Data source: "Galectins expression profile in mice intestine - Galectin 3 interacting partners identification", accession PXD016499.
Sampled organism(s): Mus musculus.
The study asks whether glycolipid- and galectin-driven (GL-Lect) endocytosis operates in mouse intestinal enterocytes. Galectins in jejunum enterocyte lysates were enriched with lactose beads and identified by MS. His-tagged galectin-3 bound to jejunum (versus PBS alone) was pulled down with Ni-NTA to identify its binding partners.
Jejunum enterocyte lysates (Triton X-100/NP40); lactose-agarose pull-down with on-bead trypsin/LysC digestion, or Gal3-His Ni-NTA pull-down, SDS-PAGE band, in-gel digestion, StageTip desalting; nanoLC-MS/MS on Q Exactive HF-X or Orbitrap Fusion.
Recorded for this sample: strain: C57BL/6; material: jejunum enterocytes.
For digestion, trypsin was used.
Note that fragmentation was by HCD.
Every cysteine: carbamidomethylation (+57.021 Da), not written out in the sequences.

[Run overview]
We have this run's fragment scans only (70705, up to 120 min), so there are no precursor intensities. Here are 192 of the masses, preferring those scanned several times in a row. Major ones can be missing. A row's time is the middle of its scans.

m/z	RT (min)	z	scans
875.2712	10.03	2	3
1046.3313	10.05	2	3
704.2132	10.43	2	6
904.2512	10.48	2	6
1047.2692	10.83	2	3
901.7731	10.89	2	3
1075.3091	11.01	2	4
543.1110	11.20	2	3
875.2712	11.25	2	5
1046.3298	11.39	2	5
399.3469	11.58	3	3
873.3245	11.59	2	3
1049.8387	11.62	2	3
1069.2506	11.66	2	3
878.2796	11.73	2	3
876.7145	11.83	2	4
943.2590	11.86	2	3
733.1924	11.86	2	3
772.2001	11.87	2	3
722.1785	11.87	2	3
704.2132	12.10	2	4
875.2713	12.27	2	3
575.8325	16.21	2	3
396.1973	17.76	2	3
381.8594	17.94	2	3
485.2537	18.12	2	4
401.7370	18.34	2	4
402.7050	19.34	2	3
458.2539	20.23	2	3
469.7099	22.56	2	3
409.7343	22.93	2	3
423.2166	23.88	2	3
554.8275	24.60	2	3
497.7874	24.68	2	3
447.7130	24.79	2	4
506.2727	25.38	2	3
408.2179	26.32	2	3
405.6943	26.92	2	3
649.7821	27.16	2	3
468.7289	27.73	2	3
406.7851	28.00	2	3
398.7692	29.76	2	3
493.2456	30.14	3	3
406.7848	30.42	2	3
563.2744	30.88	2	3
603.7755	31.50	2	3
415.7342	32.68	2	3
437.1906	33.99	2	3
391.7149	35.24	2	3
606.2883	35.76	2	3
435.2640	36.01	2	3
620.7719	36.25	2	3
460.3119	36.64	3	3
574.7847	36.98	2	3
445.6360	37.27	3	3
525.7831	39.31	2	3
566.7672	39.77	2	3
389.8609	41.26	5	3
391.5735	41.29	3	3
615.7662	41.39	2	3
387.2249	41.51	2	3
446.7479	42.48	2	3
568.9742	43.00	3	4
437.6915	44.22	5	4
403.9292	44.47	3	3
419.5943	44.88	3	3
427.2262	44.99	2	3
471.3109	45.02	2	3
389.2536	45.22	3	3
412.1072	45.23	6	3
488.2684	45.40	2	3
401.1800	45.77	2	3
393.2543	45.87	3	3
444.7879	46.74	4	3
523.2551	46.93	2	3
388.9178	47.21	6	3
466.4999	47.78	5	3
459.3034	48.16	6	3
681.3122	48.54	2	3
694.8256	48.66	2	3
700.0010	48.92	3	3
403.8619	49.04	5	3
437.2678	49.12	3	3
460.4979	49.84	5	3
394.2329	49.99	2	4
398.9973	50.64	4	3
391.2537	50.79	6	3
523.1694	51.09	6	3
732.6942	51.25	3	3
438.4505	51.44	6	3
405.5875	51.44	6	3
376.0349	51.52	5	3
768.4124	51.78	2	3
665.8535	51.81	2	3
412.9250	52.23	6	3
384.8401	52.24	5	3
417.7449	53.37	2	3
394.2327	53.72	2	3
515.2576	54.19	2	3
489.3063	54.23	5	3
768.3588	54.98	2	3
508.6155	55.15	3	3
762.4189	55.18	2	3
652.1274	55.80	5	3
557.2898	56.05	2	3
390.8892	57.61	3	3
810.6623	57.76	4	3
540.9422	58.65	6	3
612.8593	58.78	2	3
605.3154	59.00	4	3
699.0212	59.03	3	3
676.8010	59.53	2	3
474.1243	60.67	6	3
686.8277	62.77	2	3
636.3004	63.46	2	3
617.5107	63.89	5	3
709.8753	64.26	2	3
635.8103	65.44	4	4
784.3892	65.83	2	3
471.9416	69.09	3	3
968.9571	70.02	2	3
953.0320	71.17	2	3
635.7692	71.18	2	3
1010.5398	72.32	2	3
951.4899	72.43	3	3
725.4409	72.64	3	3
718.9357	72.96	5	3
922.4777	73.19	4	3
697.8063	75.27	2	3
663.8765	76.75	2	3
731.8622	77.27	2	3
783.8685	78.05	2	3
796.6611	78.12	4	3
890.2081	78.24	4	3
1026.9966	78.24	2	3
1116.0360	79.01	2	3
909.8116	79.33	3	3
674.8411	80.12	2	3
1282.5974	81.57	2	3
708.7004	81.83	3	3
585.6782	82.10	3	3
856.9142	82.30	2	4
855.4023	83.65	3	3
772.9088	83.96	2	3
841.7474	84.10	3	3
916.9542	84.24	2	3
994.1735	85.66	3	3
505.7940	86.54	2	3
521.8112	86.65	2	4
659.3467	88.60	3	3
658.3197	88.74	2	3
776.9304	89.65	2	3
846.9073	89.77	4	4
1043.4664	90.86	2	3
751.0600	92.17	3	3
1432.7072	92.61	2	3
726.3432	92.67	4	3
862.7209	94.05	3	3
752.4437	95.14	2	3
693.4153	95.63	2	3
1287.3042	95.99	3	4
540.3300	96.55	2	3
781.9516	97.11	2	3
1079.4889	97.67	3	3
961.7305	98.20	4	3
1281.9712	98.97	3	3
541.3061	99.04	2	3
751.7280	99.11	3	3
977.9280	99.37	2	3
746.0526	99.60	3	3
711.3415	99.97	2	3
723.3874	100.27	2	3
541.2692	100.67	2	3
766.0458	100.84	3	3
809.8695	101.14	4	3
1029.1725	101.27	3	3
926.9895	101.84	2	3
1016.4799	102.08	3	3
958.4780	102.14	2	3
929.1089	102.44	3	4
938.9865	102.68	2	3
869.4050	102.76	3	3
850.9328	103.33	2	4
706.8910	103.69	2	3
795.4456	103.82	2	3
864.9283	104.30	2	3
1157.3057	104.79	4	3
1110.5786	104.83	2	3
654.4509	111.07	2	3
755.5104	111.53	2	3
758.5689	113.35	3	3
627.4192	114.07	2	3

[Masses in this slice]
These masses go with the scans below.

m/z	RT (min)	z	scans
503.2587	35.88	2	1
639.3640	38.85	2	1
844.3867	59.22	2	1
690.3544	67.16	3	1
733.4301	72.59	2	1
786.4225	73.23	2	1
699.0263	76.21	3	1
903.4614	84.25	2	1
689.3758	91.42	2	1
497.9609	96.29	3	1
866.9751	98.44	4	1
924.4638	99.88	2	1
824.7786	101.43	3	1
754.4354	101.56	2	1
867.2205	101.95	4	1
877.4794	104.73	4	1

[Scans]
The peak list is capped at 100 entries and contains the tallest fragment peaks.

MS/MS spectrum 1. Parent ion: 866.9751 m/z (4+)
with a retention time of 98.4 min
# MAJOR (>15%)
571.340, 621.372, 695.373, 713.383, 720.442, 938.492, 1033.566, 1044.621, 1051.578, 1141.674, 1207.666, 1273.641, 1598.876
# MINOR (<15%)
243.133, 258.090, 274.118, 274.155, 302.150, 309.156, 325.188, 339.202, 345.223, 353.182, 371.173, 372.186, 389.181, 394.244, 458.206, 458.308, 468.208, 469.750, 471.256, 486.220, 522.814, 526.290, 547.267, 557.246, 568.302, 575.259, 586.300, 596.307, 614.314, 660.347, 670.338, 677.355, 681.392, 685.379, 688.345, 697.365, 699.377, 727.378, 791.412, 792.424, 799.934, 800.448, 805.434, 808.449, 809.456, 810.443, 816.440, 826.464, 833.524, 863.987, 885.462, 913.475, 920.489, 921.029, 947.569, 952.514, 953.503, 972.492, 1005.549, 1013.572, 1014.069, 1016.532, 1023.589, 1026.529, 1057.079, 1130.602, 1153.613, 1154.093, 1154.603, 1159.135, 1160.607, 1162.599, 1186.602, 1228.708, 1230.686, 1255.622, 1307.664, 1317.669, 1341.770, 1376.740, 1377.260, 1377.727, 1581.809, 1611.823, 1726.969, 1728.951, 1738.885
Fragment annotation: b2 at 243.133 | internal PC at 258.090 | internal SW at 274.118 | internal PGF at 302.150 | internal PPN at 309.156 | internal VPQ at 325.188 | internal PQL at 339.202 | y3 at 345.223 | b3-H2O at 353.182 | internal PCL at 371.173 | internal QDK at 372.186 | internal PGFS at 389.181 | internal PCLS at 458.206 | y4 at 458.308 | b4-H2O at 468.208 | b8++ at 469.750 | internal QDKV at 471.256 | b4 at 486.220 | y9++ at 522.814 | b9++ at 526.290 | y10++ at 571.340 | internal PGFSW at 575.259 | b5-H2O at 596.307 | b5 at 614.314 | y5 at 621.372 | internal PGFSWI at 688.345 | b6-H2O at 695.373 | b6 at 713.383 | y6 at 720.442 | b7-H2O at 792.424 | y14++ at 799.934 | y21+++ at 805.434 | b7 at 810.443 | y7 at 833.524 | y15++ at 863.987 | b8-H2O at 920.489 | b8 at 938.492 | y8 at 947.569 | y17++ at 1013.572 | y17++ isotope at 1014.069 | a9 at 1023.589 | b9-H2O at 1033.566 | y9 at 1044.621 | b9 at 1051.578 | y18++ at 1057.079 | y19++ at 1130.602 | y10 at 1141.674 | b20-H2O++ at 1153.613 | b20-NH3++ at 1154.093 | b20-NH3++ isotope at 1154.603 | y20++ at 1159.135 | b20++ at 1162.599 | y21++ at 1207.666 | y11 at 1228.708 | b23-H2O++ at 1307.664 | y12 at 1341.770 | y24++ at 1376.740 | y14 at 1598.876 | y15 at 1726.969
Likeliest peptide: ELQDKVPQLPGFSWIKPCLSPPNIVYIGLR (confident)

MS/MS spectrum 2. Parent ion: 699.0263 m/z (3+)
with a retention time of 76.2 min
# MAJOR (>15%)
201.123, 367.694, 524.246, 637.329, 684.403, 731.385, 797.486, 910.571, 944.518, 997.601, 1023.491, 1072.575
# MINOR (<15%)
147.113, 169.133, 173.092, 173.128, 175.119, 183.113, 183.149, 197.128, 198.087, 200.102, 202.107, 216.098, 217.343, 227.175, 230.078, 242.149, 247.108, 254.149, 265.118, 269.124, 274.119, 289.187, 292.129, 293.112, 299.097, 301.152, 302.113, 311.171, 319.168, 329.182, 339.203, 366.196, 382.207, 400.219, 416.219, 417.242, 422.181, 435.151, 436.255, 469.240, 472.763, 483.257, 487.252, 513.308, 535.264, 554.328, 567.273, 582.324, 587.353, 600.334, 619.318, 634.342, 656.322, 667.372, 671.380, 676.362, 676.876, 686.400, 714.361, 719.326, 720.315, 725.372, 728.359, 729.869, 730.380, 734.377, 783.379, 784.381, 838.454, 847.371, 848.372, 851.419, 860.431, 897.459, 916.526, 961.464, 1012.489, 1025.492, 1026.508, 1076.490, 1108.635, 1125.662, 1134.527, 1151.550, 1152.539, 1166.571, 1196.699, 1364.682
Fragment annotation: -
Likeliest peptide: no confident match

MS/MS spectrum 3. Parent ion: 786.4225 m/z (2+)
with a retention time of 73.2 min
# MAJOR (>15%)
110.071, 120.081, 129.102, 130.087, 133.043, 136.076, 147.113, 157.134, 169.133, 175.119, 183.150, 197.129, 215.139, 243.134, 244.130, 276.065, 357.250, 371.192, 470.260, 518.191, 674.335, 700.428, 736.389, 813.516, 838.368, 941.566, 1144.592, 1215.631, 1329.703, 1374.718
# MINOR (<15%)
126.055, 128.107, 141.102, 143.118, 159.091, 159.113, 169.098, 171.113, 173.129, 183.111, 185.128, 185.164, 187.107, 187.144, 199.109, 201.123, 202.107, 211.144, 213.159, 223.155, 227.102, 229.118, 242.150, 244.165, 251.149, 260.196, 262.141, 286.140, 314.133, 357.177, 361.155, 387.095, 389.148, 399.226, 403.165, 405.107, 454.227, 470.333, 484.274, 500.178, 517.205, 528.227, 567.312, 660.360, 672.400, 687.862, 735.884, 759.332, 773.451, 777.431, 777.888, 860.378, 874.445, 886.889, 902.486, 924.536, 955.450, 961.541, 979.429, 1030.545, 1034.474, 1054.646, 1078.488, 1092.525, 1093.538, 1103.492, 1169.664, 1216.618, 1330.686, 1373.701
Fragment annotation: y1-H2O at 129.102 | y1-NH3 at 130.087 | C(cam) immonium at 133.043 | y1 at 147.113 | a2 at 215.139 | b2 at 243.134 | y2 at 260.196 | internal DIQ at 357.177 | y3 at 357.250 | internal QLE at 371.192 | internal ECD-H2O at 387.095 | internal CDI at 389.148 | b3 at 403.165 | internal ECD at 405.107 | internal DIQL at 470.260 | y4 at 470.333 | internal IQLE at 484.274 | b4-H2O at 500.178 | internal CDIQ at 517.205 | b4 at 518.191 | y6 at 700.428 | b6 at 759.332 | y7 at 813.516 | y8-NH3 at 924.536 | y8 at 941.566 | y9 at 1054.646 | y10 at 1169.664 | y11 at 1329.703
Likeliest peptide: IECDIQLETIPLK (confident)

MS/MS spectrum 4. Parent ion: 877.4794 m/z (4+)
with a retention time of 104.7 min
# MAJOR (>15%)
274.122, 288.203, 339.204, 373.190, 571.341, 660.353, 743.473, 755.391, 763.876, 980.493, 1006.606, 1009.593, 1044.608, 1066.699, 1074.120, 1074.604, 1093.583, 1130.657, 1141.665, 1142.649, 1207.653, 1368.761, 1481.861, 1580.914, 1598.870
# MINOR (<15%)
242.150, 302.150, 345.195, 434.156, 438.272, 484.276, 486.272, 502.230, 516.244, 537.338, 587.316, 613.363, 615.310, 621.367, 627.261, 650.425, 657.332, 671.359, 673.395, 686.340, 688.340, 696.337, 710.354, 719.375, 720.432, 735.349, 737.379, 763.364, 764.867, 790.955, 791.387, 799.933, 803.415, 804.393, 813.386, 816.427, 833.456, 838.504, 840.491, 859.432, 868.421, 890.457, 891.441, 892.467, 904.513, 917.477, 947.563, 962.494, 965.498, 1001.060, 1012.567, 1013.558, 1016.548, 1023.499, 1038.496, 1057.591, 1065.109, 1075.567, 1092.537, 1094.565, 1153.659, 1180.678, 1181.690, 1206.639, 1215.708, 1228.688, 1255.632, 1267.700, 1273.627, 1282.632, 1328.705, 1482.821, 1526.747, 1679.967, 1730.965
Fragment annotation: y2 at 288.203 | internal PGF at 302.150 | y10++ at 571.341 | b10-NH3++ at 587.316 | y5 at 621.367 | internal PGFSWI at 688.340 | y6 at 720.432 | b6-H2O at 737.379 | b6 at 755.391 | y14++ at 799.933 | y8 at 947.563 | b8-H2O at 962.494 | b8 at 980.493 | y17++ at 1013.558 | y9 at 1044.608 | b9-H2O at 1075.567 | b9 at 1093.583 | y10 at 1141.665 | y21++ at 1207.653 | y11 at 1228.688 | b23-H2O++ at 1328.705 | y14 at 1598.870
Likeliest peptide: (ac)-ELQDKVPQLPGFSWIKPCLSPPNIVYIGLR (doubtful)

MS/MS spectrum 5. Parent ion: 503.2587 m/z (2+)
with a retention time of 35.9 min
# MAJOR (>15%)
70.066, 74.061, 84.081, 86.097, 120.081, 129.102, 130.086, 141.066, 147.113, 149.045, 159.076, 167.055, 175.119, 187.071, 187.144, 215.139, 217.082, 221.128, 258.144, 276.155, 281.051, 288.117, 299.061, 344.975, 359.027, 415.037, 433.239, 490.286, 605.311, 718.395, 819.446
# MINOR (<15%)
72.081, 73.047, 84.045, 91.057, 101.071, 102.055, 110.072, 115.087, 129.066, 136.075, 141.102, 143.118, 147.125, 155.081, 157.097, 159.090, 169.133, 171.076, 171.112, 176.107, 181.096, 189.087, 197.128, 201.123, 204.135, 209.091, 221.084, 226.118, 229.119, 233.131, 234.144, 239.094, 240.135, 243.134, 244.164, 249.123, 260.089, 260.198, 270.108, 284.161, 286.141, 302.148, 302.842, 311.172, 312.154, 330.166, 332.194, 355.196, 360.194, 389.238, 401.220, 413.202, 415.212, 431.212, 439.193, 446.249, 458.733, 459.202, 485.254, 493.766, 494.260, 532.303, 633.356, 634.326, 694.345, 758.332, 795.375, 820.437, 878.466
Fragment annotation: T immonium at 74.061 | E-H2O immonium at 84.045 | K-NH3 immonium at 84.081 | L/I immonium at 86.097 | E immonium at 102.055 | y1-H2O at 129.102 | y1-NH3 at 130.086 | y1 at 147.113 | a2 at 159.076 | b2 at 187.071 | y2-H2O at 258.144 | b3-H2O at 270.108 | y2 at 276.155 | b3 at 288.117 | internal DTI-H2O at 312.154 | internal DTI at 330.166 | y3 at 389.238 | y7-H2O++ at 401.220 | internal TIDT at 431.212 | y8-H2O++ at 458.733 | y4 at 490.286 | y5 at 605.311 | y6 at 718.395 | y7 at 819.446
Likeliest peptide: ADTIDTIEK (confident)

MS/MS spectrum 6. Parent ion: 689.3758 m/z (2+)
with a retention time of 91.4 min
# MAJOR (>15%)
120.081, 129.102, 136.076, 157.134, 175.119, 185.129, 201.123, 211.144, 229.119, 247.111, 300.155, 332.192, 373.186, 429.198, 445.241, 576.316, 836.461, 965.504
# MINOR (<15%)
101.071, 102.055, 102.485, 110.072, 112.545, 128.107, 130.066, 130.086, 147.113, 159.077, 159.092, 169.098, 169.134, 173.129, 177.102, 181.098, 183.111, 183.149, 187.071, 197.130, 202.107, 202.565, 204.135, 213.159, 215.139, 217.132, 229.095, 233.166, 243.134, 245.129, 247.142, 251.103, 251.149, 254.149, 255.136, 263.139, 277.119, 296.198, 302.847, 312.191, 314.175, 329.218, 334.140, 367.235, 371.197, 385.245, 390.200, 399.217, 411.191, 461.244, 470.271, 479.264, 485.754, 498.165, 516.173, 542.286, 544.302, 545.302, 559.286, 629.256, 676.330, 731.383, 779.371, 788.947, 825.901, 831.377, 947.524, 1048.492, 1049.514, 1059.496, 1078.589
Fragment annotation: Q immonium at 101.071 | E immonium at 102.055 | F immonium at 120.081 | y1-H2O at 129.102 | y1-NH3 at 130.086 | y1 at 147.113 | internal AL-CO at 157.134 | internal DA-CO at 159.077 | internal LP-CO at 183.149 | internal AL at 185.129 | internal DA at 187.071 | a2 at 201.123 | y2 at 204.135 | internal LP at 211.144 | internal LE-CO at 215.139 | internal PF-CO at 217.132 | b2 at 229.119 | internal LE at 243.134 | internal PF at 245.129 | internal EF at 277.119 | b3 at 300.155 | y3 at 332.192 | internal PFQ at 373.186 | internal LEF at 390.200 | internal DALE at 429.198 | y4 at 479.264 | b5 at 542.286 | y5-NH3 at 559.286 | y5 at 576.316 | y7 at 836.461 | y8 at 965.504 | y9 at 1078.589
Likeliest peptide: IDALEFLPFQGK (confident)

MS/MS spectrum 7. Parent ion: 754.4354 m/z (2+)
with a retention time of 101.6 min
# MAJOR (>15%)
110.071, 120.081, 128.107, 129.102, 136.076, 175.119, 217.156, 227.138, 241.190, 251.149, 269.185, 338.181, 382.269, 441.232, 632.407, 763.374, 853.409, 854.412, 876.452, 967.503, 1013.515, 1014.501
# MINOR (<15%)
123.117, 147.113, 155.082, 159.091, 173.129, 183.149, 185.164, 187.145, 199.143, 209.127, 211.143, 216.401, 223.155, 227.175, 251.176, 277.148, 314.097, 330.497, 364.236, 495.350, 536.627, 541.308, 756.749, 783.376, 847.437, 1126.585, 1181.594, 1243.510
Fragment annotation: H immonium at 110.071 | a1 at 128.107 | Y immonium at 136.076 | internal PG at 155.082 | y1 at 175.119 | internal LP-CO at 183.149 | internal LP at 211.143 | internal IH-CO at 223.155 | internal LL at 227.175 | a2 at 241.190 | internal IH at 251.149 | b2-H2O at 251.176 | b2 at 269.185 | y2 at 338.181 | internal LIH at 364.236 | b3 at 382.269 | b4 at 495.350 | b5 at 632.407 | y7 at 763.374 | y8 at 876.452 | y9 at 1013.515 | y10 at 1126.585
Likeliest peptide: (ac)-LLLIHLPGGVDYR (fairly confident)

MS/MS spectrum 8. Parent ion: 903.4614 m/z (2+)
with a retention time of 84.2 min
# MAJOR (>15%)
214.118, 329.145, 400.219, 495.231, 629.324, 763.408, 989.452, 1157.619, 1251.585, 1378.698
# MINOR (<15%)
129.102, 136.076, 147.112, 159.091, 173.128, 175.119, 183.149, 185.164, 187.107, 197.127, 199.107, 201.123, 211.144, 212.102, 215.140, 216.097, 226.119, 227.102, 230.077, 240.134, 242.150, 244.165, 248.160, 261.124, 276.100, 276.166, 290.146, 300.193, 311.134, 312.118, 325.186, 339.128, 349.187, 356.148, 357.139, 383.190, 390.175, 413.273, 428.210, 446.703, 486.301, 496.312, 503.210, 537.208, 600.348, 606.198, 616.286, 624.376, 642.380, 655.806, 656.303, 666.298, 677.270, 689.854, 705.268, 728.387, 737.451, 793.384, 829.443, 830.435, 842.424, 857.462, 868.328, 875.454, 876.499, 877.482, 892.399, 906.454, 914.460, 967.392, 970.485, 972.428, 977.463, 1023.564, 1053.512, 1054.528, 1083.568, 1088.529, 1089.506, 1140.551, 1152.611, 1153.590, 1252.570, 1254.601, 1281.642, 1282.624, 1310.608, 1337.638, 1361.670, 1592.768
Fragment annotation: Y immonium at 136.076 | y1 at 175.119 | internal PL-CO at 183.149 | internal VP at 197.127 | internal PE-CO at 199.107 | internal PL at 211.144 | internal NP at 212.102 | b2 at 214.118 | internal LT at 215.140 | internal PE at 227.102 | internal ND at 230.077 | y2 at 276.166 | b3-H2O at 311.134 | b3-NH3 at 312.118 | internal NPL at 325.186 | b3 at 329.145 | a4 at 400.219 | b4 at 428.210 | y4 at 486.301 | internal PEEF at 503.210 | y5 at 600.348 | y11++ at 689.854 | y6 at 763.408 | y7 at 876.499 | y8 at 1023.564 | y9 at 1152.611 | y10 at 1281.642 | y11-NH3 at 1361.670 | y11 at 1378.698 | y13 at 1592.768
Likeliest peptide: VNDVPEEFLYNPLTR (confident)

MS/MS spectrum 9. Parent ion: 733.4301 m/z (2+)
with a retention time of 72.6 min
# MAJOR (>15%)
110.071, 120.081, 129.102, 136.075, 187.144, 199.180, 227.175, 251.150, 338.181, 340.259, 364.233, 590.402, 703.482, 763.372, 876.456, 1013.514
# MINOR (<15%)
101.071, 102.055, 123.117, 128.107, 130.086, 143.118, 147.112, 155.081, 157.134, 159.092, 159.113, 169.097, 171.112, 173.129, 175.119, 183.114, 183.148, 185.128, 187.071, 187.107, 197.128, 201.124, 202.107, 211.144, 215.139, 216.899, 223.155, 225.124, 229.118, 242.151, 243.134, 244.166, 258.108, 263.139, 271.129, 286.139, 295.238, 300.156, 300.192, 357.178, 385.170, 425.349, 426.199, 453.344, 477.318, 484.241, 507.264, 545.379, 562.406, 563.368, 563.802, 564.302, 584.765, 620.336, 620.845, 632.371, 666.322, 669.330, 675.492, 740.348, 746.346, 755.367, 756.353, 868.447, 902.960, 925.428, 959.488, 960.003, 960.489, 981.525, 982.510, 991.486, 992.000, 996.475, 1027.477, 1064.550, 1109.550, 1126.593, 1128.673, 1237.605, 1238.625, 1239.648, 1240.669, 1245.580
Compared with scan 7, this peptide measures about 42.01 Da lighter. Recurring here: scan 7's y1, y2, y7, y8, y9 and y10. Shifted by that mass: that scan's b2 to 227.175, b3 to 340.259, b4 to 453.344, b5 to 590.402.
Fragment annotation: H immonium at 110.071 | Y immonium at 136.075 | internal PG at 155.081 | y1 at 175.119 | internal LP-CO at 183.148 | a2 at 199.180 | internal LP at 211.144 | internal IH-CO at 223.155 | b2 at 227.175 | internal IH at 251.150 | y2 at 338.181 | b3 at 340.259 | internal LIH at 364.233 | a4 at 425.349 | internal PGGVD at 426.199 | b4 at 453.344 | internal LLIH at 477.318 | y9++ at 507.264 | a5 at 562.406 | y10++ at 563.802 | y10++ isotope at 564.302 | b5 at 590.402 | y6 at 666.322 | a6 at 675.492 | b6 at 703.482 | y7-NH3 at 746.346 | y7 at 763.372 | y8 at 876.456 | y9 at 1013.514 | y10 at 1126.593 | b11 at 1128.673
Likeliest peptide: LLLIHLPGGVDYR (confident)

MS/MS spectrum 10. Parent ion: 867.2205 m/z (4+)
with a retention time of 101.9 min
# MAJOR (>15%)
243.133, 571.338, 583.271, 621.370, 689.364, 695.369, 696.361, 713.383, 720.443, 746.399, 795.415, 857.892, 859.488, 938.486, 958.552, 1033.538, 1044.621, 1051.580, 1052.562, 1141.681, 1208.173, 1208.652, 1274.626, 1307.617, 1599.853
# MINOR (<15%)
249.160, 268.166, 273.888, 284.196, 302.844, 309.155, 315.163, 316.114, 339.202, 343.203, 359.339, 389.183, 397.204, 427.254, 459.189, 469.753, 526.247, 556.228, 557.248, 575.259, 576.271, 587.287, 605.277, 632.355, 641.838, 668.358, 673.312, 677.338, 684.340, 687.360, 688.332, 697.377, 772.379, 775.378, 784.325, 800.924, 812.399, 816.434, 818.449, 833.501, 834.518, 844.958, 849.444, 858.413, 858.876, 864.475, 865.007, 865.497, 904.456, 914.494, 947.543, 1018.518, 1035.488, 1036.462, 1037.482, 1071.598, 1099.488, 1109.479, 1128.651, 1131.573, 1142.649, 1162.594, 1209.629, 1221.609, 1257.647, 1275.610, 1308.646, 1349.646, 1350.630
Fragment annotation: -
Likeliest peptide: not identified

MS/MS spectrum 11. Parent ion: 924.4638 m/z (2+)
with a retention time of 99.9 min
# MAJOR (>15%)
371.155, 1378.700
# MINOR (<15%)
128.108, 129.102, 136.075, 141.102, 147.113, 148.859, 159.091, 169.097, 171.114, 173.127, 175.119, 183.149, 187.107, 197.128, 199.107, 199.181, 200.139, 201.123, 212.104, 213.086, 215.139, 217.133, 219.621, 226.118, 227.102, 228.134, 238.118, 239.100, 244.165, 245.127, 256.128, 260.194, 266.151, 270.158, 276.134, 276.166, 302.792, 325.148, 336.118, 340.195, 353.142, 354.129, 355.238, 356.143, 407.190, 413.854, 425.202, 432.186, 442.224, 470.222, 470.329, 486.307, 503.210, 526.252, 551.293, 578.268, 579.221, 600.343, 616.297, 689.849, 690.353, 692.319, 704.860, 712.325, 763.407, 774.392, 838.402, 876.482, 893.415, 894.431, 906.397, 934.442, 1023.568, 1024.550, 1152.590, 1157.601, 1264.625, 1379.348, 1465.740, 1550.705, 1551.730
Compared with scan 8, this peptide measures about 42.00 Da heavier. Shared peaks include that scan's y4, y5, y6, y7, y8, y9, y11 and y11++. Shifted by that mass: that scan's b2 to 256.128, b3 to 371.155, b4 to 470.222.
Fragment annotation: Y immonium at 136.075 | y1 at 175.119 | internal VP at 197.128 | internal PE-CO at 199.107 | internal NP at 212.104 | internal LT at 215.139 | internal PE at 227.102 | a2 at 228.134 | b2-H2O at 238.118 | b2-NH3 at 239.100 | b2 at 256.128 | y2 at 276.166 | b3-H2O at 353.142 | b3-NH3 at 354.129 | internal PEE at 356.143 | b3 at 371.155 | b4 at 470.222 | y4 at 486.307 | internal PEEF at 503.210 | y5 at 600.343 | internal PEEFL at 616.297 | y11++ at 689.849 | y11++ isotope at 690.353 | y6 at 763.407 | y7 at 876.482 | y8 at 1023.568 | y9 at 1152.590 | y10-NH3 at 1264.625 | y11 at 1378.700
Likeliest peptide: (ac)-VNDVPEEFLYNPLTR (fairly confident)

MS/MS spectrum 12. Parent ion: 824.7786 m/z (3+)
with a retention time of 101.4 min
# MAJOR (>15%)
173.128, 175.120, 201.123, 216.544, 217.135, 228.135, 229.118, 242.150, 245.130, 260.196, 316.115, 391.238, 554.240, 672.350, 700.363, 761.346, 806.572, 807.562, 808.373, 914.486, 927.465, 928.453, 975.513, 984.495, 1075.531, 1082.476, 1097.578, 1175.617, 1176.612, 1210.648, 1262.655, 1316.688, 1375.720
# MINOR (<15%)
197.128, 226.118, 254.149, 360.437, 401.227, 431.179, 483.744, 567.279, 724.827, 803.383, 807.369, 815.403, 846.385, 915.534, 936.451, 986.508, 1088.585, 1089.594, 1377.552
Fragment annotation: y2 at 260.196 | y3 at 391.238 | b9-H2O++ at 483.744 | b5 at 672.350 | b8 at 927.465 | b17++ at 928.453 | y8 at 975.513 | b9 at 984.495 | y9 at 1088.585 | y9 isotope at 1089.594 | b10 at 1097.578 | y10 at 1175.617 | y10 isotope at 1176.612 | b11 at 1210.648 | y11 at 1262.655 | y12 at 1375.720
Likeliest peptide: RIECLPASGLLSSLDQDLLMLK (confident)

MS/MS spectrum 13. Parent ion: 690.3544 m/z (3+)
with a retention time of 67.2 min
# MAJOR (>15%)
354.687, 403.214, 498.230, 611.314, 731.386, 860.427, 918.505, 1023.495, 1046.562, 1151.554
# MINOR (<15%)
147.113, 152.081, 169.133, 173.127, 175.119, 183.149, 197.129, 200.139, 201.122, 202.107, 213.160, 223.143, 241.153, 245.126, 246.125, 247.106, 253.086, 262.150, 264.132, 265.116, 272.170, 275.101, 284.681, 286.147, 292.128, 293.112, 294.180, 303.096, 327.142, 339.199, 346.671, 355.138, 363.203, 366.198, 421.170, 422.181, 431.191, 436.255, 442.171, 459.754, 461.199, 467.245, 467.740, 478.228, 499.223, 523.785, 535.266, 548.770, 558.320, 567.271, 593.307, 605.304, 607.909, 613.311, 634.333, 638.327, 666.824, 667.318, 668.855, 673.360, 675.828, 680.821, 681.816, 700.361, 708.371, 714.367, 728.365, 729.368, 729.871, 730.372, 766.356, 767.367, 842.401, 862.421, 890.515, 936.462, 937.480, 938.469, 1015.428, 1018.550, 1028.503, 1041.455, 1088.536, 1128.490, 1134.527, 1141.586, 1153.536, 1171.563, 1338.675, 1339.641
Fragment annotation: internal PV-CO at 169.133 | y1 at 175.119 | internal PV at 197.129 | internal VL at 213.160 | y2-NH3 at 245.126 | y2 at 262.150 | internal QY-CO at 264.132 | internal YE-CO at 265.116 | internal YE-H2O at 275.101 | b2 at 286.147 | internal QY at 292.128 | internal YE at 293.112 | b6++ at 354.687 | y6++ at 366.198 | b7++ at 403.214 | internal QYE at 421.170 | y3 at 422.181 | internal PPIQ at 436.255 | b8++ at 459.754 | b4 at 498.230 | b9++ at 523.785 | y4 at 535.266 | y9-H2O++ at 567.271 | b5-H2O at 593.307 | b5 at 611.314 | y5 at 634.333 | b6 at 708.371 | internal PPIQYE at 728.365 | y12++ at 729.871 | y12++ isotope at 730.372 | y6 at 731.386 | y7 at 860.427 | a8 at 890.515 | b8 at 918.505 | y8 at 1023.495 | b9 at 1046.562 | y9-NH3 at 1134.527 | y9 at 1151.554 | b11 at 1338.675
Likeliest peptide: ERPDLPPIQYEPVLCSR (confident)

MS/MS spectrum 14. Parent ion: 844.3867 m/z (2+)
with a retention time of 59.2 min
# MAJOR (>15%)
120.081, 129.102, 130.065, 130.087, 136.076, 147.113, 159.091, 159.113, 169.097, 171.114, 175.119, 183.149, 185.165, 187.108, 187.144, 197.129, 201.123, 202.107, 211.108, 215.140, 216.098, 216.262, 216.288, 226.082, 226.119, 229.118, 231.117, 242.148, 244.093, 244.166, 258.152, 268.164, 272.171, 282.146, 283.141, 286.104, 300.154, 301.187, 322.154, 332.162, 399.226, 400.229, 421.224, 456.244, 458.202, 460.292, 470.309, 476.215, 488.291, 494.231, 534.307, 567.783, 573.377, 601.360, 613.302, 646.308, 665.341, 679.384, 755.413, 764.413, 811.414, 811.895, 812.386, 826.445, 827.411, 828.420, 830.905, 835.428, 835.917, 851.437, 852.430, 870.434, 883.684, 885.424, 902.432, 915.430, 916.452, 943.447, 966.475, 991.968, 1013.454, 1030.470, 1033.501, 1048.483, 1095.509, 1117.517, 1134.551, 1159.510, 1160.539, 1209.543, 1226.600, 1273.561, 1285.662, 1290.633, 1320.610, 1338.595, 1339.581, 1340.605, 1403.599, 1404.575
Fragment annotation: Y immonium at 136.076 | a2 at 159.113 | b2-H2O at 169.097 | y1 at 175.119 | b2 at 187.108 | b3-H2O at 268.164 | y2 at 322.154 | y3 at 421.224 | y4-CH4SO at 470.309 | y4 at 534.307 | y5 at 665.341 | y6-CH4SO at 764.413 | precursor-CH4SO++ at 812.386 | y6 at 828.420 | y7 at 915.430 | y8-CH4SO at 966.475 | y8-NH3 at 1013.454 | y8 at 1030.470 | y9-CH4SO at 1095.509 | y9 at 1159.510 | y10 at 1273.561 | y11-CH4SO at 1338.595
Likeliest peptide: VSVENEDSYMLVM(ox)R (confident)

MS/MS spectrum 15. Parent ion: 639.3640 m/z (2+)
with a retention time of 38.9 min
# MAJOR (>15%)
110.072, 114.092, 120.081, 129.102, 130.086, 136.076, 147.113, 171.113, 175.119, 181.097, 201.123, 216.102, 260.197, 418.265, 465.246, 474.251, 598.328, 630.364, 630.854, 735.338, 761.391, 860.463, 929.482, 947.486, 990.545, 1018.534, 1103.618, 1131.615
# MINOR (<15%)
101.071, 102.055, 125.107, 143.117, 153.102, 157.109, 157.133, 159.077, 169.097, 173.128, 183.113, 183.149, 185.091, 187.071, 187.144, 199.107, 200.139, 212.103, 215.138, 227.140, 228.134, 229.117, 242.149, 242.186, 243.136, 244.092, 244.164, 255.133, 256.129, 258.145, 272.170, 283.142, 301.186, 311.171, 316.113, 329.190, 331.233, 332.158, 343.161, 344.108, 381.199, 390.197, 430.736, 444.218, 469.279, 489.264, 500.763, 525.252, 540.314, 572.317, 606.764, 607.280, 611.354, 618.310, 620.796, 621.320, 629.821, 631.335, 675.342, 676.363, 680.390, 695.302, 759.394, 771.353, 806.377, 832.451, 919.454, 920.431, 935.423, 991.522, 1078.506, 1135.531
Fragment annotation: Q immonium at 101.071 | E immonium at 102.055 | y1-H2O at 129.102 | y1-NH3 at 130.086 | Y immonium at 136.076 | y1 at 147.113 | internal SA at 159.077 | internal IQ at 242.149 | y2-H2O at 242.186 | internal VSA at 258.145 | y2 at 260.197 | y3 at 331.233 | b6++ at 381.199 | y4 at 418.265 | b7++ at 430.736 | b8-H2O++ at 465.246 | b4 at 469.279 | b8++ at 474.251 | b9-H2O++ at 500.763 | b5 at 598.328 | precursor-H2O++ at 630.364 | precursor-NH3++ at 630.854 | y6 at 680.390 | b6 at 761.391 | b7 at 860.463 | b8-H2O at 929.482 | b8 at 947.486 | y9-NH3 at 991.522 | b9 at 1018.534 | y10-H2O at 1103.618 | b10 at 1131.615
Likeliest peptide: RIQAEYVSALK (confident)

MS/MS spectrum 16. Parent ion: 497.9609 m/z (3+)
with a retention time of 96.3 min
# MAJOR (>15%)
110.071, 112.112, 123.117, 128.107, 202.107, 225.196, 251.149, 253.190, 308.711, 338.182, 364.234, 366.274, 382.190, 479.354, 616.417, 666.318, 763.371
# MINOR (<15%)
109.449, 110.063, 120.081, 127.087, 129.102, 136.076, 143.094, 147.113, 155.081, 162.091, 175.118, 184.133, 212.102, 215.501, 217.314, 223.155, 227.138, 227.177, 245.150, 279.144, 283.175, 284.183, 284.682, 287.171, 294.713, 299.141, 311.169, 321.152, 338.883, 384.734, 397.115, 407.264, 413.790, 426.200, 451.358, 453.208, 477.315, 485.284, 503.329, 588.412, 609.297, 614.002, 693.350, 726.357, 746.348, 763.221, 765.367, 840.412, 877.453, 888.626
Against scan 9, the neutral mass is about 26.02 Da heavier. Shared peaks include that scan's y1, y2, y6 and y7. Moved by the same mass: scan 9's b2 to 253.190, b3 to 366.274, b4 to 479.354, b5 to 616.417.
Fragment annotation: H immonium at 110.071 | a1 at 112.112 | internal PG-CO at 127.087 | Y immonium at 136.076 | internal PG at 155.081 | y1 at 175.118 | internal PGG at 212.102 | internal IH-CO at 223.155 | a2 at 225.196 | internal LL at 227.177 | internal IH at 251.149 | b2 at 253.190 | b5++ at 308.711 | internal PGGV at 311.169 | y2-NH3 at 321.152 | y2 at 338.182 | internal LIH at 364.234 | b3 at 366.274 | y7++ at 382.190 | internal PGGVD at 426.200 | y3 at 453.208 | internal LLIH at 477.315 | b4 at 479.354 | y5 at 609.297 | b5 at 616.417 | y6 at 666.318 | y7-NH3 at 746.348 | y7 at 763.371
Likeliest peptide: (+26)-LLLIHLPGGVDYR (fairly confident)

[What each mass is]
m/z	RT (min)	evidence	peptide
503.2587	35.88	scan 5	ADTIDTIEK
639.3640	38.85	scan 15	RIQAEYVSALK
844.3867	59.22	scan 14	VSVENEDSYMLVM(ox)R
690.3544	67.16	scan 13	ERPDLPPIQYEPVLCSR
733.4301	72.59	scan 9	LLLIHLPGGVDYR
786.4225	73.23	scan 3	IECDIQLETIPLK
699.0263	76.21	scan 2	not assigned
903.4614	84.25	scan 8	VNDVPEEFLYNPLTR
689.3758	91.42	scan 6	IDALEFLPFQGK
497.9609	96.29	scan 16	(+26)-LLLIHLPGGVDYR
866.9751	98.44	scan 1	ELQDKVPQLPGFSWIKPCLSPPNIVYIGLR
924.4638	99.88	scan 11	(ac)-VNDVPEEFLYNPLTR
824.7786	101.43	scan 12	RIECLPASGLLSSLDQDLLMLK
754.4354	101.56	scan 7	(ac)-LLLIHLPGGVDYR
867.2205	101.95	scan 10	not assigned
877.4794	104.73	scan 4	(ac)-ELQDKVPQLPGFSWIKPCLSPPNIVYIGLR (only a guess)